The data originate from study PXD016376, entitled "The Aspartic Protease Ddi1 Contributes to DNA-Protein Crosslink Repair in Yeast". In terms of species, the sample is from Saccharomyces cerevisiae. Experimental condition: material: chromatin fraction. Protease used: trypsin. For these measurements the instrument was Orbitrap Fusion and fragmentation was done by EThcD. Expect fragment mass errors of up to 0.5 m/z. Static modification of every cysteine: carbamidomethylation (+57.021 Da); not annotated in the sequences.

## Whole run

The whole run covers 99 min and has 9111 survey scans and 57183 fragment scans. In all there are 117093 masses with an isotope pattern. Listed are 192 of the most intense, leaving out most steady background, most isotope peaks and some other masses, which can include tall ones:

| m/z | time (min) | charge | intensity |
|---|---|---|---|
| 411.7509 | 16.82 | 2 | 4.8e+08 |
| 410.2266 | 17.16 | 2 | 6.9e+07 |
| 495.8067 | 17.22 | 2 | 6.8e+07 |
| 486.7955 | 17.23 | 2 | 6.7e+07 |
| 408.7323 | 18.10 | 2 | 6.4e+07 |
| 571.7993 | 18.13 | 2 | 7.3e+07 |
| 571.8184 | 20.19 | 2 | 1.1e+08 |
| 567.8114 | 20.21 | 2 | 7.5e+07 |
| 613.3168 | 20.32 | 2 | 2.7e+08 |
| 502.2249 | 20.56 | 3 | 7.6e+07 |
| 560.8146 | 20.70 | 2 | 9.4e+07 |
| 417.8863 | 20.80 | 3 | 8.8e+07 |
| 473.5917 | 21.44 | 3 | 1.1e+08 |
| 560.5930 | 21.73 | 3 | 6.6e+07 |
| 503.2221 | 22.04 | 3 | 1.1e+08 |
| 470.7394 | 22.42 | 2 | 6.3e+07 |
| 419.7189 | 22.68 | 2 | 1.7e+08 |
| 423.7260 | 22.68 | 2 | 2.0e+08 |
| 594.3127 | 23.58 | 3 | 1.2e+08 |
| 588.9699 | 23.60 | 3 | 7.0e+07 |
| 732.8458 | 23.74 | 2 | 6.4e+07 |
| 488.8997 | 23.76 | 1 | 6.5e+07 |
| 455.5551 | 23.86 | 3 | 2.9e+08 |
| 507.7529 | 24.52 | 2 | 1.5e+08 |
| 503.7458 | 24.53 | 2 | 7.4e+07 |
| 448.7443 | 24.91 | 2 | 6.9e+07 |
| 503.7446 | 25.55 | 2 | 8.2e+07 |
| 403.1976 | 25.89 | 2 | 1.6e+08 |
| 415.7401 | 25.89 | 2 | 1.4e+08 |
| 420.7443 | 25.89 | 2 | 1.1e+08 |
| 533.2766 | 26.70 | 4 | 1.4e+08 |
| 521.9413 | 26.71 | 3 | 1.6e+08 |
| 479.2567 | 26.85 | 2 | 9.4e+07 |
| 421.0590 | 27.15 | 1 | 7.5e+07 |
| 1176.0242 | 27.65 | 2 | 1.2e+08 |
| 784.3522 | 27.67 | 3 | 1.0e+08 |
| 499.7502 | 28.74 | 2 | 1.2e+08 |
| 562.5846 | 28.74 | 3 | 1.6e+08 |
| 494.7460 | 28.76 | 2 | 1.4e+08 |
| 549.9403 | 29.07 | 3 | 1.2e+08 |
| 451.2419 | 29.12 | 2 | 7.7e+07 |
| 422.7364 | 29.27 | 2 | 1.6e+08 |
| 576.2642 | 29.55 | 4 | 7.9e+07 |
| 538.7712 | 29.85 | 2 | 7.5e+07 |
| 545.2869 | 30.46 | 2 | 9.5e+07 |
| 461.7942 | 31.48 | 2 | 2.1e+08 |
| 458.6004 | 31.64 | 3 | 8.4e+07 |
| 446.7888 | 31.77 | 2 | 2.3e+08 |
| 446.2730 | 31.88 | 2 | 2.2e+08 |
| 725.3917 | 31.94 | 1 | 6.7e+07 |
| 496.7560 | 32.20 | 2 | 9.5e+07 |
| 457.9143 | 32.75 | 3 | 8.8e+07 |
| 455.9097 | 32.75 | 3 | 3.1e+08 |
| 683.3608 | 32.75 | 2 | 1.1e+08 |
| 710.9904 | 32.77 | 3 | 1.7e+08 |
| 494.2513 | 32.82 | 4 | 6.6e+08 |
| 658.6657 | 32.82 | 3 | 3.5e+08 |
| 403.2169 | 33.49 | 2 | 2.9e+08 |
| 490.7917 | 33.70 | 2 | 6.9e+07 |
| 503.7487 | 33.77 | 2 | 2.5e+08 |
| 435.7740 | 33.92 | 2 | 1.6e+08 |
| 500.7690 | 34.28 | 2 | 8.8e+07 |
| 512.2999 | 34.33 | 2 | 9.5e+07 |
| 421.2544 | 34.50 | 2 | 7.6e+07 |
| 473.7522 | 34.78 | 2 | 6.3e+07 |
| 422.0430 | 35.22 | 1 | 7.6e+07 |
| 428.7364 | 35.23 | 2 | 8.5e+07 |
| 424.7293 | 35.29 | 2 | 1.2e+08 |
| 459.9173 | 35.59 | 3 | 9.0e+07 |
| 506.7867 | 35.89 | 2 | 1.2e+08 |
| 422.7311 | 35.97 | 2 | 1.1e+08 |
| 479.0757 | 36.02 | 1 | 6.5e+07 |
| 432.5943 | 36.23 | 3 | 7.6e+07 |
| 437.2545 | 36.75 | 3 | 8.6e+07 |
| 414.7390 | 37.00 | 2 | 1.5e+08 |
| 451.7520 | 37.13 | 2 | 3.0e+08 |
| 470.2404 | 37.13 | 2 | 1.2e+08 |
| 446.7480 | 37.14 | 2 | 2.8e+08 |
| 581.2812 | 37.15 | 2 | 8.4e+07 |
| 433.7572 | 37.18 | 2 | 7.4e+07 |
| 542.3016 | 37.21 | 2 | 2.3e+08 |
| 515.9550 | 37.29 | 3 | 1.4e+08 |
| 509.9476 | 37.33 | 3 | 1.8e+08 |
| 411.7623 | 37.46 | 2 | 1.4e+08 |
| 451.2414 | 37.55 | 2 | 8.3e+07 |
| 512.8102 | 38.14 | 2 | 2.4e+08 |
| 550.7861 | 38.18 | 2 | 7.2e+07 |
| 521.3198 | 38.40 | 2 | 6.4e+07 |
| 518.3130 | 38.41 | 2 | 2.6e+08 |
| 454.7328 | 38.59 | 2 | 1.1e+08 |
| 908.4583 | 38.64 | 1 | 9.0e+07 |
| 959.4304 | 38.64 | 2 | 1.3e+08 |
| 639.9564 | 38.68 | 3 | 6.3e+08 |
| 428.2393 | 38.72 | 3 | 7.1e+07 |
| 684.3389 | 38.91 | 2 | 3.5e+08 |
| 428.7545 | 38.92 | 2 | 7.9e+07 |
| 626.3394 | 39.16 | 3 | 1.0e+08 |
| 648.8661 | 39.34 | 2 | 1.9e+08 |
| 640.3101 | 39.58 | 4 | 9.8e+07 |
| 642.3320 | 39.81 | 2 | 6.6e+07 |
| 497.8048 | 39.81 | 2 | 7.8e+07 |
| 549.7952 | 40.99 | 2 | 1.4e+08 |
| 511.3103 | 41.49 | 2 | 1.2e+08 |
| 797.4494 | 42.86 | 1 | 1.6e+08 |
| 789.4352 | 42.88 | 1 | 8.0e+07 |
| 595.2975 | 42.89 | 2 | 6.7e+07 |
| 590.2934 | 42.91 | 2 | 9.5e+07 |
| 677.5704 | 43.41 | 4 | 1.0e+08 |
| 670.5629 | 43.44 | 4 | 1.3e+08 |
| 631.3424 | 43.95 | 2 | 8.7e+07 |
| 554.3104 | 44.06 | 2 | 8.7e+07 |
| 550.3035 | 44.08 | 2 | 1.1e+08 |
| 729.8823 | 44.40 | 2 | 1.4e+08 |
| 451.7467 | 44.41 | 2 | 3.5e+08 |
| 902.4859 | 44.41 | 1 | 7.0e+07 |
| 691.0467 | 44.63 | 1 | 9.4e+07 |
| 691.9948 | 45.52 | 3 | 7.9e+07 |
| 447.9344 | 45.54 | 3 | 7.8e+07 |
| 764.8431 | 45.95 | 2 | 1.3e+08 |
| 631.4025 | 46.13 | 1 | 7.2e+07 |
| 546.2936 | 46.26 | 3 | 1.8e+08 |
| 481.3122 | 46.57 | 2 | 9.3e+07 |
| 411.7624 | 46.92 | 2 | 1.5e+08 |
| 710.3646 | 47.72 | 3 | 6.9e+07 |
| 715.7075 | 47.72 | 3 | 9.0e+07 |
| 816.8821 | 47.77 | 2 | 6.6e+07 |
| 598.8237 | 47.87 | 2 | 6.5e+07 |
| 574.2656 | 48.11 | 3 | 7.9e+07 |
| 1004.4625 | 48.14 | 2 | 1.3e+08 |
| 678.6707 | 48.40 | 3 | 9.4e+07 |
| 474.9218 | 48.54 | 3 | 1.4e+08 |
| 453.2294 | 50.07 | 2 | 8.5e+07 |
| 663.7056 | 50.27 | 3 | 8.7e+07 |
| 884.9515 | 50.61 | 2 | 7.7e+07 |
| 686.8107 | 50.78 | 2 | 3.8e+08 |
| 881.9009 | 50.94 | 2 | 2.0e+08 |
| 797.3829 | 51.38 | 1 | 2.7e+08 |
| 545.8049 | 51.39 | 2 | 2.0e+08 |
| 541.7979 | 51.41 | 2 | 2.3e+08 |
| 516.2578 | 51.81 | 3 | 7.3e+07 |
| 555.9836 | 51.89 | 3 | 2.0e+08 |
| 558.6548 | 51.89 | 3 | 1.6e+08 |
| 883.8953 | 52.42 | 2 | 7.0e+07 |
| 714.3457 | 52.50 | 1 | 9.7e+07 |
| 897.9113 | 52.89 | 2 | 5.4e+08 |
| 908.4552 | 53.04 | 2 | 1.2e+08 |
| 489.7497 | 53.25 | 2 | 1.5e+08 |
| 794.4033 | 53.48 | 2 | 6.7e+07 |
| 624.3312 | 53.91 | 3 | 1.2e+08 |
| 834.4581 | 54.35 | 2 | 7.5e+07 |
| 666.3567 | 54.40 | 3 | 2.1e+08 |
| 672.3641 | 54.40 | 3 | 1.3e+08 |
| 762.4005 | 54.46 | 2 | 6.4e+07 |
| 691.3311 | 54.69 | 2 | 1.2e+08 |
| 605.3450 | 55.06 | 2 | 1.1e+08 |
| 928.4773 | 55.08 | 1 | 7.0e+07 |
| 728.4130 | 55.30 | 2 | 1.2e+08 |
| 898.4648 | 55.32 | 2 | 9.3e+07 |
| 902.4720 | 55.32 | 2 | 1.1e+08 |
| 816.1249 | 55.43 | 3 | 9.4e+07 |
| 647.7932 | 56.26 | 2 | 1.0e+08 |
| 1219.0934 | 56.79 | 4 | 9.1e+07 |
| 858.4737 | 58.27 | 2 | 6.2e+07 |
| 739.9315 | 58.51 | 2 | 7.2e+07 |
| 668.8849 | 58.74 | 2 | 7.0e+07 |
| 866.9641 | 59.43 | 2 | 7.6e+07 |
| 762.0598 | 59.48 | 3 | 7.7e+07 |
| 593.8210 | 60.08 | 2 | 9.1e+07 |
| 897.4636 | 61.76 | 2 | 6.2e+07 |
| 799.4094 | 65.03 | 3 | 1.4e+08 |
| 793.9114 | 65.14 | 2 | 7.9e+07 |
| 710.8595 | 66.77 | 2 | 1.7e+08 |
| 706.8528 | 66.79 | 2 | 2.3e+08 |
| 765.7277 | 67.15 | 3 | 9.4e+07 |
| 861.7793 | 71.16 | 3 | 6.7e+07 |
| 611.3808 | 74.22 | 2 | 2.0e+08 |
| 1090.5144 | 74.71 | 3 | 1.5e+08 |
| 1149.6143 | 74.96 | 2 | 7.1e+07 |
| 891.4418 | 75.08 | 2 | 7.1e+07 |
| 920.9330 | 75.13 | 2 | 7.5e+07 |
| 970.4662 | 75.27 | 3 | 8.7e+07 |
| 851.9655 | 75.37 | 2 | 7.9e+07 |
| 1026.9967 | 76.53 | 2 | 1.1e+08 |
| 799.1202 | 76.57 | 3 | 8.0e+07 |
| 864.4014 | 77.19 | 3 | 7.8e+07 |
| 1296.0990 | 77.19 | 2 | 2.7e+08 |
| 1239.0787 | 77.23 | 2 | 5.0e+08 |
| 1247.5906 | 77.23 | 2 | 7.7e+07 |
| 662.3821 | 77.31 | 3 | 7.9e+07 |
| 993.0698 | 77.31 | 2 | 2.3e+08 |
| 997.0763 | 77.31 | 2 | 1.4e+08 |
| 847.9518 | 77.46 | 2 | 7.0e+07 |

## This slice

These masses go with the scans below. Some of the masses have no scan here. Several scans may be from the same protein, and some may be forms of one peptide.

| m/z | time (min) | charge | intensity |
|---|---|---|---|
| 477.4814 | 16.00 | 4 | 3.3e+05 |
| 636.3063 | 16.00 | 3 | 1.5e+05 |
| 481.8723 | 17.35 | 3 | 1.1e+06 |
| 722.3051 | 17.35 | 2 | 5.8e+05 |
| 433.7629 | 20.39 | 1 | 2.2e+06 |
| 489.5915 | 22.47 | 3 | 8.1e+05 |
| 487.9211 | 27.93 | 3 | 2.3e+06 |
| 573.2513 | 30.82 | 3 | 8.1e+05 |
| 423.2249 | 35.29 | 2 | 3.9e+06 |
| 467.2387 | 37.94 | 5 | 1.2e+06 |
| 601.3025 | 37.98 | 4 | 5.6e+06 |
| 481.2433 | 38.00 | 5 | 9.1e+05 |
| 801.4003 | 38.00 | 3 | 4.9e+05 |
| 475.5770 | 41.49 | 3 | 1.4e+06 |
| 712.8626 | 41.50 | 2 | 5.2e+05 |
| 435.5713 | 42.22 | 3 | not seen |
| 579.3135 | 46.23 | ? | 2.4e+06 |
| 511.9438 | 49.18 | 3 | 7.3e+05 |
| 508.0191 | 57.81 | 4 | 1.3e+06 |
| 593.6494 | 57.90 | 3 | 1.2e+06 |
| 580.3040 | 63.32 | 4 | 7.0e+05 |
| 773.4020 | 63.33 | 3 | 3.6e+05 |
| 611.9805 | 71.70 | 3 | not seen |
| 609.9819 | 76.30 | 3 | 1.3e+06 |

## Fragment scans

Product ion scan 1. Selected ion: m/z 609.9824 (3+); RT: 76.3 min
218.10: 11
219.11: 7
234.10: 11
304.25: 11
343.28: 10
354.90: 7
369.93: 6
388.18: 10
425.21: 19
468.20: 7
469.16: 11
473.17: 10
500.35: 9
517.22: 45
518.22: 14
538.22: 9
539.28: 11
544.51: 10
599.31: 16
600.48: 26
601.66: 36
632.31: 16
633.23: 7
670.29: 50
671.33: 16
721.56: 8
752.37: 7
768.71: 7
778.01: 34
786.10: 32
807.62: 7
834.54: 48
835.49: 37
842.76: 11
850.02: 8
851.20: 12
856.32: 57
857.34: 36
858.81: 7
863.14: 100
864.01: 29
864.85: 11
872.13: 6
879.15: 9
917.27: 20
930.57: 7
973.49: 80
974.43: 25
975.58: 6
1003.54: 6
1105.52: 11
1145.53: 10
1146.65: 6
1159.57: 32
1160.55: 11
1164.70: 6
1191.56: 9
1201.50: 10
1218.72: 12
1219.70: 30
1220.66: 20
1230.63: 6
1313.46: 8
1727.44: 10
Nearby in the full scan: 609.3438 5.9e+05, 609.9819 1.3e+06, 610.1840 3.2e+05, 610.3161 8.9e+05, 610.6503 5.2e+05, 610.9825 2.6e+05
Hits:
1) SGIIEDLIDWAMLHSK [very high]
From: Inorganic phosphate transporter PHO86 (PHO86, P46956)
Assigned peaks: 234.10 -> y2, 786.10 -> y13²⁺, 842.76 -> y14²⁺, 218.10 -> z2, 468.20 -> z4, 599.31 -> z5, 670.29 -> z6, 856.32 -> z7, 778.01 -> z13²⁺, 834.54 -> z14²⁺, 863.14 -> z15²⁺, 500.35 -> b5, 388.18 -> c4, 517.22 -> c5, 632.31 -> c6, 973.49 -> c9, 1159.57 -> c10, 1230.63 -> c11, 343.28 -> a4

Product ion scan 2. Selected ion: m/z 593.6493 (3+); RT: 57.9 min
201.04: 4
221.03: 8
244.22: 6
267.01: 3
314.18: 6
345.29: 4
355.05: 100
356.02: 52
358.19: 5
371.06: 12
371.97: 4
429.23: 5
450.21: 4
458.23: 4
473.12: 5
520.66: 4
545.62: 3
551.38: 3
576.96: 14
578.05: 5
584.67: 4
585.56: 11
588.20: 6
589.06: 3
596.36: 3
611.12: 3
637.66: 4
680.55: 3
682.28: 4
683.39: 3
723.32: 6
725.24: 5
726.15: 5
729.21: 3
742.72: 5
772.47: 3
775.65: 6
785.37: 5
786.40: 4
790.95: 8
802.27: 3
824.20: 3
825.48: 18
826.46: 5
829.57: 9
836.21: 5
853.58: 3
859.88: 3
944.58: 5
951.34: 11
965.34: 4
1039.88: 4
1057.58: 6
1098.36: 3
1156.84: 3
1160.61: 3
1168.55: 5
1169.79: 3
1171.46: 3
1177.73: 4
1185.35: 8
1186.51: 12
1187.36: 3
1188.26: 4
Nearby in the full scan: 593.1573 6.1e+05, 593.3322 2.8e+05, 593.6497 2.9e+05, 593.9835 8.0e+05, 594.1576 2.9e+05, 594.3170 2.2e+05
Hits:
1) LTLLHSFDISYDNLK [very high]
From: U3 small nucleolar RNA-associated protein 8 (UTP8, P53276)
Assigned peaks: 358.19 -> z3, 723.32 -> z6, 951.34 -> z8, 829.57 -> c7, 1057.58 -> c9, 825.48 -> z14²⁺ or c14²⁺

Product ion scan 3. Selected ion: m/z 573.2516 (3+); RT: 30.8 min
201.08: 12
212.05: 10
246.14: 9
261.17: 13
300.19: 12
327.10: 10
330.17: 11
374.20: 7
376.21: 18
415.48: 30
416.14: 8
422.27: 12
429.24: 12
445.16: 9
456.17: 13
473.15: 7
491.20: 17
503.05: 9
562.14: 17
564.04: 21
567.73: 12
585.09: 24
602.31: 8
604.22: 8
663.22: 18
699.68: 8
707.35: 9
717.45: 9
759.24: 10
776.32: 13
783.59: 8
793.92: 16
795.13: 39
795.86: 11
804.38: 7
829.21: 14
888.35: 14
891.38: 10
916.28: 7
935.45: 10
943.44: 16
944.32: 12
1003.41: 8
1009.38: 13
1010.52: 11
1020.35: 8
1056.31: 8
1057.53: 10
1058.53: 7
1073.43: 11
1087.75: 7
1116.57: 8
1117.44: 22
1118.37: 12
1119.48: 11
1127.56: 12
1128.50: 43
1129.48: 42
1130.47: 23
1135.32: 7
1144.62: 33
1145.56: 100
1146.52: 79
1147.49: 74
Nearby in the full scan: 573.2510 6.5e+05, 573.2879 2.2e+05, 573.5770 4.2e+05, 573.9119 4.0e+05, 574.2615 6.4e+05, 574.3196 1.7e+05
Hits:
1) DKDDDGLEPDVENEK [very high]
From: Chromatin structure-remodeling complex subunit RSC2 (RSC2, Q06488)
Assigned peaks: 415.48 -> y7²⁺, 374.20 -> z3, 602.31 -> z5, 717.45 -> z6, 943.44 -> z8, 793.92 -> z14²⁺, 888.35 -> b8, 261.17 -> c2, 376.21 -> c3, 491.20 -> c4, 663.22 -> c6, 776.32 -> c7, 1117.44 -> c10, 795.13 -> c14²⁺, 456.17 -> b4-H2O

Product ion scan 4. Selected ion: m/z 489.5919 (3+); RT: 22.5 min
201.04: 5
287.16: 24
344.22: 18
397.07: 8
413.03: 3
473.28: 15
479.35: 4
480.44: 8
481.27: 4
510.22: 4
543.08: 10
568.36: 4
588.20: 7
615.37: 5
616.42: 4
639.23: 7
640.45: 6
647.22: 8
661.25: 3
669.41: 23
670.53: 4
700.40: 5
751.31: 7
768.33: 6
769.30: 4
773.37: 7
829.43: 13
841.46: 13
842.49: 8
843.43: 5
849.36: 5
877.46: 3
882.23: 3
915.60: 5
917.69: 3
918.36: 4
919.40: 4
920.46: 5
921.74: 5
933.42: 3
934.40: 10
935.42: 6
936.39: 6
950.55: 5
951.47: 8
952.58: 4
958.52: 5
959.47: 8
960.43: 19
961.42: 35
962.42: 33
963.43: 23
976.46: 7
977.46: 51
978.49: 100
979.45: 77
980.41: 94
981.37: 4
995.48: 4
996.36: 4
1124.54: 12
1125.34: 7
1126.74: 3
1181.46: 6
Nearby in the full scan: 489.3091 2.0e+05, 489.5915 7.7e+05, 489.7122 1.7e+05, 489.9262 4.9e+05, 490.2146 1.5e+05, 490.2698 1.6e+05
Hits:
1) RIGELNEEIHEK [very high]
From: Phosphate metabolism protein 7 (PHM7, Q12252)
Assigned peaks: 510.22 -> z4, 768.33 -> z6, 995.48 -> z8, 1124.54 -> z9, 287.16 -> c2, 344.22 -> c3, 473.28 -> c4, 700.40 -> c6, 829.43 -> c7, 958.52 -> c8, 669.41 -> c11²⁺

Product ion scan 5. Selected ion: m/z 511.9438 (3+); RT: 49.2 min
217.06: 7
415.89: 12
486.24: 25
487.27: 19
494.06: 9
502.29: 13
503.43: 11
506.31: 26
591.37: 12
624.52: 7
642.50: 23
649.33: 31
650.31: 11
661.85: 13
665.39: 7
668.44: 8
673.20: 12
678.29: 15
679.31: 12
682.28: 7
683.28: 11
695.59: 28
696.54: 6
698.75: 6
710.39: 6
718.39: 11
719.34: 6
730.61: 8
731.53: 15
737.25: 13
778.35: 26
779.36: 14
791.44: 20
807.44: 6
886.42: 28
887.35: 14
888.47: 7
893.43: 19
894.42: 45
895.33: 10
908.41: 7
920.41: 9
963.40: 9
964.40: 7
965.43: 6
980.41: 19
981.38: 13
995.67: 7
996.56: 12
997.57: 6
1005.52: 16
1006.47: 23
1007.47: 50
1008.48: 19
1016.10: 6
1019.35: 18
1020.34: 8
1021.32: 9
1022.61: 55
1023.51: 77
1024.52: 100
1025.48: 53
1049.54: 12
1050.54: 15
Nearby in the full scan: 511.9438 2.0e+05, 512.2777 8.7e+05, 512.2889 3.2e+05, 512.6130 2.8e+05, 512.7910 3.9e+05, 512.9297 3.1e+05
Hits:
1) QLLNRDEFPVFR [high]
From: TATA-binding protein-associated factor MOT1 (MOT1, P32333)
Assigned peaks: 665.39 -> y5, 502.29 -> z4, 649.33 -> z5, 778.35 -> z6, 893.43 -> z7, 1049.54 -> z8, 695.59 -> z11²⁺, 486.24 -> c4, 642.50 -> c5, 886.42 -> c7

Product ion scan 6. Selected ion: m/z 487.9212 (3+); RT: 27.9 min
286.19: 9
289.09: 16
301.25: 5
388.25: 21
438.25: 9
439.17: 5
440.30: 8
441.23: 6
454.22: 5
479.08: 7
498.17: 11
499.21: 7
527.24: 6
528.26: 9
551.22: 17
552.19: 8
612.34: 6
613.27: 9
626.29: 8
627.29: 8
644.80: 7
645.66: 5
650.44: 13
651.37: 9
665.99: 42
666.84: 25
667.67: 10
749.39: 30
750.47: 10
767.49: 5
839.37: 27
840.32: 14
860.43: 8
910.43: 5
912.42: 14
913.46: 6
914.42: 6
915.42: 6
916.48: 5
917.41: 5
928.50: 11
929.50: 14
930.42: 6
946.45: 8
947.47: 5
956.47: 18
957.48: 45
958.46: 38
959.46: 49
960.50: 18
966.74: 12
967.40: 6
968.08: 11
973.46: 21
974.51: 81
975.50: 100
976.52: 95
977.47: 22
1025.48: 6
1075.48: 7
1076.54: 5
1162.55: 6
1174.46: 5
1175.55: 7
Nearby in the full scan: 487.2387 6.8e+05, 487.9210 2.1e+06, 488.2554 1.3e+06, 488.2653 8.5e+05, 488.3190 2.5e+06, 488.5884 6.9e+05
Hits:
1) DRVYYVPDHVAK [very high]
From: 60S ribosome subunit biogenesis protein NIP7 (NIP7, Q08962)
Assigned peaks: 454.22 -> y4, 928.50 -> y8, 301.25 -> z3, 438.25 -> z4, 650.44 -> z6, 749.39 -> z7, 912.42 -> z8, 1075.48 -> z9, 665.99 -> z11²⁺, 289.09 -> c2, 388.25 -> c3, 551.22 -> c4, 910.43 -> c7, 1025.48 -> c8, 1162.55 -> c9

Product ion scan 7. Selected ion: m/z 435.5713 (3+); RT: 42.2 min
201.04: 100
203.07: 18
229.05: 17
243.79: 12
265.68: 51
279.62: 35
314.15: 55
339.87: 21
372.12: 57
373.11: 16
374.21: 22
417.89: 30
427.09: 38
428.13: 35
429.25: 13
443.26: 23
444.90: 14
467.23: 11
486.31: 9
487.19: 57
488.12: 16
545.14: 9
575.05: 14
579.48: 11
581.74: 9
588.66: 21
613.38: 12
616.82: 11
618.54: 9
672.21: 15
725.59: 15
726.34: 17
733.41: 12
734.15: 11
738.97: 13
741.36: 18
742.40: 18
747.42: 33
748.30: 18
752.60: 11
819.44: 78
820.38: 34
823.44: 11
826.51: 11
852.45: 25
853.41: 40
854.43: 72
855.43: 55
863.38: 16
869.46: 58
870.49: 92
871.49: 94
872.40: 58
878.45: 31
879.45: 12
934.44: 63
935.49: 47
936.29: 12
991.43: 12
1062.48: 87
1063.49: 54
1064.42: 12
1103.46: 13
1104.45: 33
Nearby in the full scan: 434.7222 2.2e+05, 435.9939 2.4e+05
Hits:
1) KGQPFPFDQLK [very high]
From: Glutathione peroxidase-like peroxiredoxin HYR1 (HYR1, P40581)
Assigned peaks: 747.42 -> y6, 374.21 -> y6²⁺, 991.43 -> y8, 372.12 -> z3, 487.19 -> z4, 878.45 -> z7, 1103.46 -> z9, 314.15 -> b3, 203.07 -> c2, 672.21 -> c6, 819.44 -> c7, 934.44 -> c8, 1062.48 -> c9

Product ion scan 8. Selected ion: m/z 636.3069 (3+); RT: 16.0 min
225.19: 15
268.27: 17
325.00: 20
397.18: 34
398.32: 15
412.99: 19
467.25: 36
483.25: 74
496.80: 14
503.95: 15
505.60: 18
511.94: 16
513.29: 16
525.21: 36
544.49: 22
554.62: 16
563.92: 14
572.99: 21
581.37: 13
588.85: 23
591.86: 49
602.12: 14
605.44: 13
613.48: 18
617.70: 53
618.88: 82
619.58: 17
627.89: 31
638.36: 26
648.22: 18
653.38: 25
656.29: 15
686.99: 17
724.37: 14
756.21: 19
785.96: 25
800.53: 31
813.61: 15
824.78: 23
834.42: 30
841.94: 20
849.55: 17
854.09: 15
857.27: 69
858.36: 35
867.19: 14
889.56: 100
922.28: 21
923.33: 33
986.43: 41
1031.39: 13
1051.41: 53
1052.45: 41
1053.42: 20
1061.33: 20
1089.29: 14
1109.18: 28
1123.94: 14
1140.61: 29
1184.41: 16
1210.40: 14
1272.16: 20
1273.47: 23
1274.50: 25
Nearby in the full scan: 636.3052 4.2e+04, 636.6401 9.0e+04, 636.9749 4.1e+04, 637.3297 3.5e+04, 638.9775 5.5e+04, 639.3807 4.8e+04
Hits:
1) IHGSAYPGGETPAQQHEK [very high]
From: Retrograde regulation protein 3 (RTG3, P38165)
Assigned peaks: 800.53 -> y15²⁺, 397.18 -> z3, 525.21 -> z4, 653.38 -> z5, 724.37 -> z6, 922.28 -> z8, 1051.41 -> z9, 268.27 -> c2, 483.25 -> c5, 857.27 -> c9, 986.43 -> c10, 1184.41 -> c12, 889.56 -> c17²⁺ or z17²⁺

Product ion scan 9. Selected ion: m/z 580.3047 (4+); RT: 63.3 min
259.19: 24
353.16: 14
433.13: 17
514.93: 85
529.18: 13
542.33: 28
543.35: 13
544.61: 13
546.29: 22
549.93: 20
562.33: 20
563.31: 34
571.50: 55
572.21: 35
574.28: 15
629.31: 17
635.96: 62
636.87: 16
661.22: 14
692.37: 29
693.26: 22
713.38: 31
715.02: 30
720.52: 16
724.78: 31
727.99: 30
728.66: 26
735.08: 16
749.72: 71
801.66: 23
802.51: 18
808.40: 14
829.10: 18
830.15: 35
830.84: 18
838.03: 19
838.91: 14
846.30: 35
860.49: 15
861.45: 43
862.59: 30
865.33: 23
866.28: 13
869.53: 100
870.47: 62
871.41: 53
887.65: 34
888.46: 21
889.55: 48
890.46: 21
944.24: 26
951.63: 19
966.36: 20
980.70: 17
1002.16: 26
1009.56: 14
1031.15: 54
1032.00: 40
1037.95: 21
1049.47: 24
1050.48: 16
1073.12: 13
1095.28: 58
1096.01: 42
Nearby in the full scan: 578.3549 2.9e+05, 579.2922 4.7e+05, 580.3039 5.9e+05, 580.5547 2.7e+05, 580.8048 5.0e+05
Hits:
1) TQWLDFGALNQHFDSLIGKK [very high]
From: Xanthine phosphoribosyltransferase 1 (XPT1, P47165)
Assigned peaks: 259.19 -> z2, 542.33 -> z5, 629.31 -> z6, 635.96 -> z11²⁺, 692.37 -> z12²⁺, 727.99 -> z13²⁺, 830.15 -> z15²⁺, 887.65 -> z16²⁺, 944.24 -> z17²⁺, 529.18 -> b4, 433.13 -> c3, 546.29 -> c4, 661.22 -> c5, 808.40 -> c6, 865.33 -> c7, 1049.47 -> c9, 715.02 -> c12²⁺, 846.30 -> c14²⁺, 889.55 -> c15²⁺, 1031.15 -> c18²⁺, 1095.28 -> c19²⁺

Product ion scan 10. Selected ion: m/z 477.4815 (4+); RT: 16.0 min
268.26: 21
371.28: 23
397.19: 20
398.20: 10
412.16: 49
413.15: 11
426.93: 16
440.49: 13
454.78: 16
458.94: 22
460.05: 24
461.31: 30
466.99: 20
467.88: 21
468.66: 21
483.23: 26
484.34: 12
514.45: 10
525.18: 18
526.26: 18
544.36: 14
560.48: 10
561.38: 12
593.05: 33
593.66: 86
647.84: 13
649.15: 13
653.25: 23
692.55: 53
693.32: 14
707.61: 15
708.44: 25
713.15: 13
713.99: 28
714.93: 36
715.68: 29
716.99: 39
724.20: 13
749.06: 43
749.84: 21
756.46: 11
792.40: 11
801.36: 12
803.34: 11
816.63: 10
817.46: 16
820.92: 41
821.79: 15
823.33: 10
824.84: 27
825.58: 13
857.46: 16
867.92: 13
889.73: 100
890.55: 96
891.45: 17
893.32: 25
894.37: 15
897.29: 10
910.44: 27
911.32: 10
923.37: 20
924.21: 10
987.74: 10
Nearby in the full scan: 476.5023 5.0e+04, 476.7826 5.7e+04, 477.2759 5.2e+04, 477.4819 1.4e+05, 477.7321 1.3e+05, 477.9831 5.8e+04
The same neutral mass as scan 8, at another charge and at about the same time. Recurring here: scan 8's c2, c5, c9, z3, z4, z5 and z6.
Hits:
1) IHGSAYPGGETPAQQHEK [very high]
From: Retrograde regulation protein 3 (RTG3, P38165)
Assigned peaks: 397.19 -> z3, 525.18 -> z4, 653.25 -> z5, 724.20 -> z6, 749.06 -> z14²⁺, 792.40 -> z15²⁺, 820.92 -> z16²⁺, 268.26 -> c2, 412.16 -> c4, 483.23 -> c5, 857.46 -> c9, 544.36 -> c11²⁺, 593.05 -> c12²⁺, 692.55 -> c14²⁺, 756.46 -> c15²⁺, 824.84 -> c16²⁺, 889.73 -> c17²⁺ or z17²⁺

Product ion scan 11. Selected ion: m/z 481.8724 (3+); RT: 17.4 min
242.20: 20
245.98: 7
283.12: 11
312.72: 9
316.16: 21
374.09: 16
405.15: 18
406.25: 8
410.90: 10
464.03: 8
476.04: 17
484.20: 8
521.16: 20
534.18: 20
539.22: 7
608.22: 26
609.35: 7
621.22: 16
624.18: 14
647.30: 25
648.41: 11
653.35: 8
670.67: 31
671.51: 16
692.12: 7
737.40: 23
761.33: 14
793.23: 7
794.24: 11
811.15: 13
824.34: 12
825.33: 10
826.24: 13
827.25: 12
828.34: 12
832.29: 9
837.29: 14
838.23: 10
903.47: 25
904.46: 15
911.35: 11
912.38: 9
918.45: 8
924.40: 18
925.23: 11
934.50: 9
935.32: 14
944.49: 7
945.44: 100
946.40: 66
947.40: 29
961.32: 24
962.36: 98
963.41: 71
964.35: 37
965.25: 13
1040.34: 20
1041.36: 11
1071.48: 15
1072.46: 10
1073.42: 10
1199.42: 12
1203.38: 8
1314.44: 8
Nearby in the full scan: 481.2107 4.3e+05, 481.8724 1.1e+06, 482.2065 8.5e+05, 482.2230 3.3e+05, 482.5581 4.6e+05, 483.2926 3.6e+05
Hits:
1) SHYESSESFQDK [very high]
From: Thiosulfate sulfurtransferase TUM1 (TUM1, Q08686)
Assigned peaks: 624.18 -> y5, 245.98 -> z2, 374.09 -> z3, 521.16 -> z4, 608.22 -> z5, 737.40 -> z6, 824.34 -> z7, 911.35 -> z8, 1040.34 -> z9, 1203.38 -> z10, 670.67 -> z11²⁺, 242.20 -> c2, 405.15 -> c3, 534.18 -> c4, 621.22 -> c5, 837.29 -> c7, 924.40 -> c8, 1071.48 -> c9, 1199.42 -> c10, 1314.44 -> c11, 476.04 -> precursor-H2O³⁺

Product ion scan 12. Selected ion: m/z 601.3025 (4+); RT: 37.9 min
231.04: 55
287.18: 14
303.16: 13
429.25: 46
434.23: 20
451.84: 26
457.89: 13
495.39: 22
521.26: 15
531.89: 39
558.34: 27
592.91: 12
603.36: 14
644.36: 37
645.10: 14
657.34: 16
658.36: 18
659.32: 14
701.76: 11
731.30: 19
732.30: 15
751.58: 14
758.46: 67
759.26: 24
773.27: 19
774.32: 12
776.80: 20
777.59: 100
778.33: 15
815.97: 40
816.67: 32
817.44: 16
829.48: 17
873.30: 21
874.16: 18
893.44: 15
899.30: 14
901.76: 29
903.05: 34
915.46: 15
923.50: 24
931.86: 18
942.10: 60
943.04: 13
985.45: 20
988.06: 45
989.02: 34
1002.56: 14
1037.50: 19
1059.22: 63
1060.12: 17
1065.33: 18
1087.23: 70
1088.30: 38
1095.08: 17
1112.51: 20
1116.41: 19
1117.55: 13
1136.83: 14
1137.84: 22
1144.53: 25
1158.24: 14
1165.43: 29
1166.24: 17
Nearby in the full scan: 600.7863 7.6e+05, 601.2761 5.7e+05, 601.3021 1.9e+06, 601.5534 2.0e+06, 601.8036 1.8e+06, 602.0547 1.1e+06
Hits:
1) GRVVEVCLADLQGSEDHSFRK [very high]
From: Small ribosomal subunit protein eS1A (RPS1A, P33442) (or a close relative)
Assigned peaks: 303.16 -> y2, 1095.08 -> y19²⁺, 287.18 -> z2, 434.23 -> z3, 521.26 -> z4, 658.36 -> z5, 773.27 -> z6, 644.36 -> z11²⁺, 701.76 -> z12²⁺, 923.50 -> z16²⁺, 988.06 -> z17²⁺, 1037.50 -> z18²⁺, 1087.23 -> z19²⁺, 231.04 -> c2, 429.25 -> c4, 558.34 -> c5, 657.34 -> c6, 1116.41 -> c10, 751.58 -> c14²⁺, 815.97 -> c15²⁺, 942.10 -> c17²⁺, 985.45 -> c18²⁺, 1059.22 -> c19²⁺, 758.46 -> c20³⁺

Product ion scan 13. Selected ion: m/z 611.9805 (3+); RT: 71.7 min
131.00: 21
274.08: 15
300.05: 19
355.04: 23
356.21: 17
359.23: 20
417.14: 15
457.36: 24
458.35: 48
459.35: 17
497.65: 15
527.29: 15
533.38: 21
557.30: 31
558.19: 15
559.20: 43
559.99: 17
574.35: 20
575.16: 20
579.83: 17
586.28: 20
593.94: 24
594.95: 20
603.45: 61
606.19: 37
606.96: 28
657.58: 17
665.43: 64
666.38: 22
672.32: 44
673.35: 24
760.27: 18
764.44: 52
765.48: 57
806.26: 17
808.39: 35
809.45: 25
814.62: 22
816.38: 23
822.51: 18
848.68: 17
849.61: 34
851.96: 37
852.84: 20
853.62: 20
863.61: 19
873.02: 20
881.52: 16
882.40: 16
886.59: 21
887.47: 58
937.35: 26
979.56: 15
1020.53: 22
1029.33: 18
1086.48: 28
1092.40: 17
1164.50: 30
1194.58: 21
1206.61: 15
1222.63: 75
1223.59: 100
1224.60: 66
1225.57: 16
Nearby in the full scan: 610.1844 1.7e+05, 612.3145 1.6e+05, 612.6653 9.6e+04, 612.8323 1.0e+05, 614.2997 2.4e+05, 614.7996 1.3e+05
Hits:
1) DSMTQILQSIDEVQVK [high]
From: Mannosyltransferase KTR6 (KTR6, P54070)
Assigned peaks: 579.83 -> y10²⁺, 816.38 -> y14²⁺, 131.00 -> z1, 457.36 -> z4, 586.28 -> z5, 814.62 -> z7, 1029.33 -> z9, 808.39 -> z14²⁺, 851.96 -> z15²⁺, 806.26 -> c7, 417.14 -> b4-H2O, 606.19 -> precursor-H2O³⁺

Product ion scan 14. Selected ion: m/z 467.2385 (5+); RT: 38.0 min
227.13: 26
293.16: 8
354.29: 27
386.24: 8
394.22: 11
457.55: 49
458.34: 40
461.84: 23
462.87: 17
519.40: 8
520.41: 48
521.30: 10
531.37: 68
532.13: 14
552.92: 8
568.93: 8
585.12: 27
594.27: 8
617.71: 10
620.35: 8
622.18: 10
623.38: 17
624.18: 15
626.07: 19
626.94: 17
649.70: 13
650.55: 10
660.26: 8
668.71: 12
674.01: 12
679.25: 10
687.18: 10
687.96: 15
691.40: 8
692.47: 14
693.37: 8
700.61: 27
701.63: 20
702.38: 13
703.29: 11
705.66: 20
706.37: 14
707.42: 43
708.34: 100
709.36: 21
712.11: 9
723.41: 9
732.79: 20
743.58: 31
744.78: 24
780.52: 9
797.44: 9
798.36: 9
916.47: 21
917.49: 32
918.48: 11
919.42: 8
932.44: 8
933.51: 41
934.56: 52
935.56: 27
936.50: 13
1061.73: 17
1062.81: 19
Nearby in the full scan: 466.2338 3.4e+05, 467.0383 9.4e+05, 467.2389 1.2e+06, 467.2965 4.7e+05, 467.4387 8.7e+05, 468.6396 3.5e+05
Hits: not identified

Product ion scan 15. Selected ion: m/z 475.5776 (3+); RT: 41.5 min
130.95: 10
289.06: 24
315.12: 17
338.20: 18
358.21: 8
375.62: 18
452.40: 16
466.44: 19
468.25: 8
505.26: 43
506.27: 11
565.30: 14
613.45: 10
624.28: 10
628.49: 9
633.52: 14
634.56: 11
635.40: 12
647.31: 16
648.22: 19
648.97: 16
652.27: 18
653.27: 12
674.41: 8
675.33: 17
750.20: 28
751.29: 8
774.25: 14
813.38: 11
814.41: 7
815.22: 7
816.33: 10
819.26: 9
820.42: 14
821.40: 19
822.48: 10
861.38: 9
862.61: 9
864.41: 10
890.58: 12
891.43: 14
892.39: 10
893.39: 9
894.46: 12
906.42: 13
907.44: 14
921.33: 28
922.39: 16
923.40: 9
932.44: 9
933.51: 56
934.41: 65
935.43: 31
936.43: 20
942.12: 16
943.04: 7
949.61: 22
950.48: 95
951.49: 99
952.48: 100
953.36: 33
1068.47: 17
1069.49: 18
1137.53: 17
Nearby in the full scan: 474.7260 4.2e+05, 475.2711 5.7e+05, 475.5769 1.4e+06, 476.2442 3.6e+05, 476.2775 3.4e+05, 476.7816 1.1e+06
Hits:
1) DRYISDPGFLNK [very high]
From: U3 small nucleolar RNA-associated protein 8 (UTP8, P53276)
Assigned peaks: 675.33 -> y6, 338.20 -> y6²⁺, 130.95 -> z1, 358.21 -> z3, 505.26 -> z4, 774.25 -> z7, 861.38 -> z8, 1137.53 -> z10, 647.31 -> z11²⁺, 375.62 -> b6²⁺, 289.06 -> c2, 565.30 -> c4, 652.27 -> c5, 864.41 -> c7, 921.33 -> c8, 1068.47 -> c9, 648.22 -> c11²⁺

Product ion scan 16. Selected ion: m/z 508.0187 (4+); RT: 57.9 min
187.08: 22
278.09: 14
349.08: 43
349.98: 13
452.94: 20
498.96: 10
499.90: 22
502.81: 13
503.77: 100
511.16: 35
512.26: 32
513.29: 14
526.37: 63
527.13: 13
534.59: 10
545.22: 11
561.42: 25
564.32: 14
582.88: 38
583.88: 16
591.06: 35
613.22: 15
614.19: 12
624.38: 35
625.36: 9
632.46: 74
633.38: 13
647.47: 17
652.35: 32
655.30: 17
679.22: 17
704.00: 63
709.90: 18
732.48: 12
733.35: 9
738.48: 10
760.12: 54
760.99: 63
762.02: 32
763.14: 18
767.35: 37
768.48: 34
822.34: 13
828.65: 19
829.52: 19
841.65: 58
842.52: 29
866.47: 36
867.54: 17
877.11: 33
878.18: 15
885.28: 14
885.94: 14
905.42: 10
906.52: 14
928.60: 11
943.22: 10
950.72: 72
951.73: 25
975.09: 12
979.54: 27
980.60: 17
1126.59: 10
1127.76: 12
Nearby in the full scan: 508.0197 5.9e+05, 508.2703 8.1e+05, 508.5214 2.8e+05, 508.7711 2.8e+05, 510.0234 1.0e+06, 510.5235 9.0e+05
Hits:
1) ENLHILELFHGPTYAFK [very high]
From: Threonine synthase (THR4, P16120)
Assigned peaks: 591.06 -> y10²⁺, 655.30 -> y11²⁺, 278.09 -> z2, 349.08 -> z3, 613.22 -> z5, 767.35 -> z7, 452.94 -> z8²⁺, 526.37 -> z9²⁺, 582.88 -> z10²⁺, 647.47 -> z11²⁺, 704.00 -> z12²⁺, 885.94 -> z15²⁺, 652.35 -> b11²⁺, 511.16 -> c4, 624.38 -> c5, 866.47 -> c7, 979.54 -> c8, 1126.59 -> c9, 632.46 -> c10²⁺, 760.12 -> c13²⁺, 841.65 -> c14²⁺, 877.11 -> c15²⁺, 950.72 -> c16²⁺ or y16²⁺

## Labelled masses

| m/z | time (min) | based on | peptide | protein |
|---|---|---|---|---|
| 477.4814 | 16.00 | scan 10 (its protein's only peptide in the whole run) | IHGSAYPGGETPAQQHEK | RTG3 (rests on one peptide) |
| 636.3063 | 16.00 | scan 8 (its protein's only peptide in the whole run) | IHGSAYPGGETPAQQHEK | RTG3 (rests on one peptide) |
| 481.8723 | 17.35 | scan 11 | SHYESSESFQDK | TUM1 |
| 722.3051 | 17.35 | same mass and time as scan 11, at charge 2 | SHYESSESFQDK | TUM1 |
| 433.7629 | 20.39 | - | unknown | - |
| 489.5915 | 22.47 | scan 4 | RIGELNEEIHEK | PHM7 |
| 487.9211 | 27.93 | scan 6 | DRVYYVPDHVAK | NIP7 |
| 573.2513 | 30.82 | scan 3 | DKDDDGLEPDVENEK | RSC2 |
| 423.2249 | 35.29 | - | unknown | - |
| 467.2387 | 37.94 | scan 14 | unknown | - |
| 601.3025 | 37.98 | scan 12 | GRVVEVCLADLQGSEDHSFRK | RPS1A (or a close relative) |
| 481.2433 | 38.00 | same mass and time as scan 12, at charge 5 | GRVVEVCLADLQGSEDHSFRK | RPS1A (or a close relative) |
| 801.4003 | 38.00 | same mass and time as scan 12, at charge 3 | GRVVEVCLADLQGSEDHSFRK | RPS1A (or a close relative) |
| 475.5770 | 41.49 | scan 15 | DRYISDPGFLNK | UTP8 |
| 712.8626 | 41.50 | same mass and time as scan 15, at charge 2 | DRYISDPGFLNK | UTP8 |
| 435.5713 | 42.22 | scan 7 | KGQPFPFDQLK | HYR1 |
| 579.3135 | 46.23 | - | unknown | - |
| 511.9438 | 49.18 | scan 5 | QLLNRDEFPVFR | MOT1 |
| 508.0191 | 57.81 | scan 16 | ENLHILELFHGPTYAFK | THR4 |
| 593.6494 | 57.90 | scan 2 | LTLLHSFDISYDNLK | UTP8 |
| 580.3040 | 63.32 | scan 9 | TQWLDFGALNQHFDSLIGKK | XPT1 |
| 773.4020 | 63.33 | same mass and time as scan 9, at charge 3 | TQWLDFGALNQHFDSLIGKK | XPT1 |
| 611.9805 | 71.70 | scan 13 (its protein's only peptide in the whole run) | DSMTQILQSIDEVQVK | KTR6 (rests on one peptide) |
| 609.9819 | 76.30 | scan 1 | SGIIEDLIDWAMLHSK | PHO86 |

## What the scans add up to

- Scans 2 and 15: 2 peptides of U3 small nucleolar RNA-associated protein 8 (UTP8, P53276). These scans cover residues 203-217 and 494-505 of its 713 residues.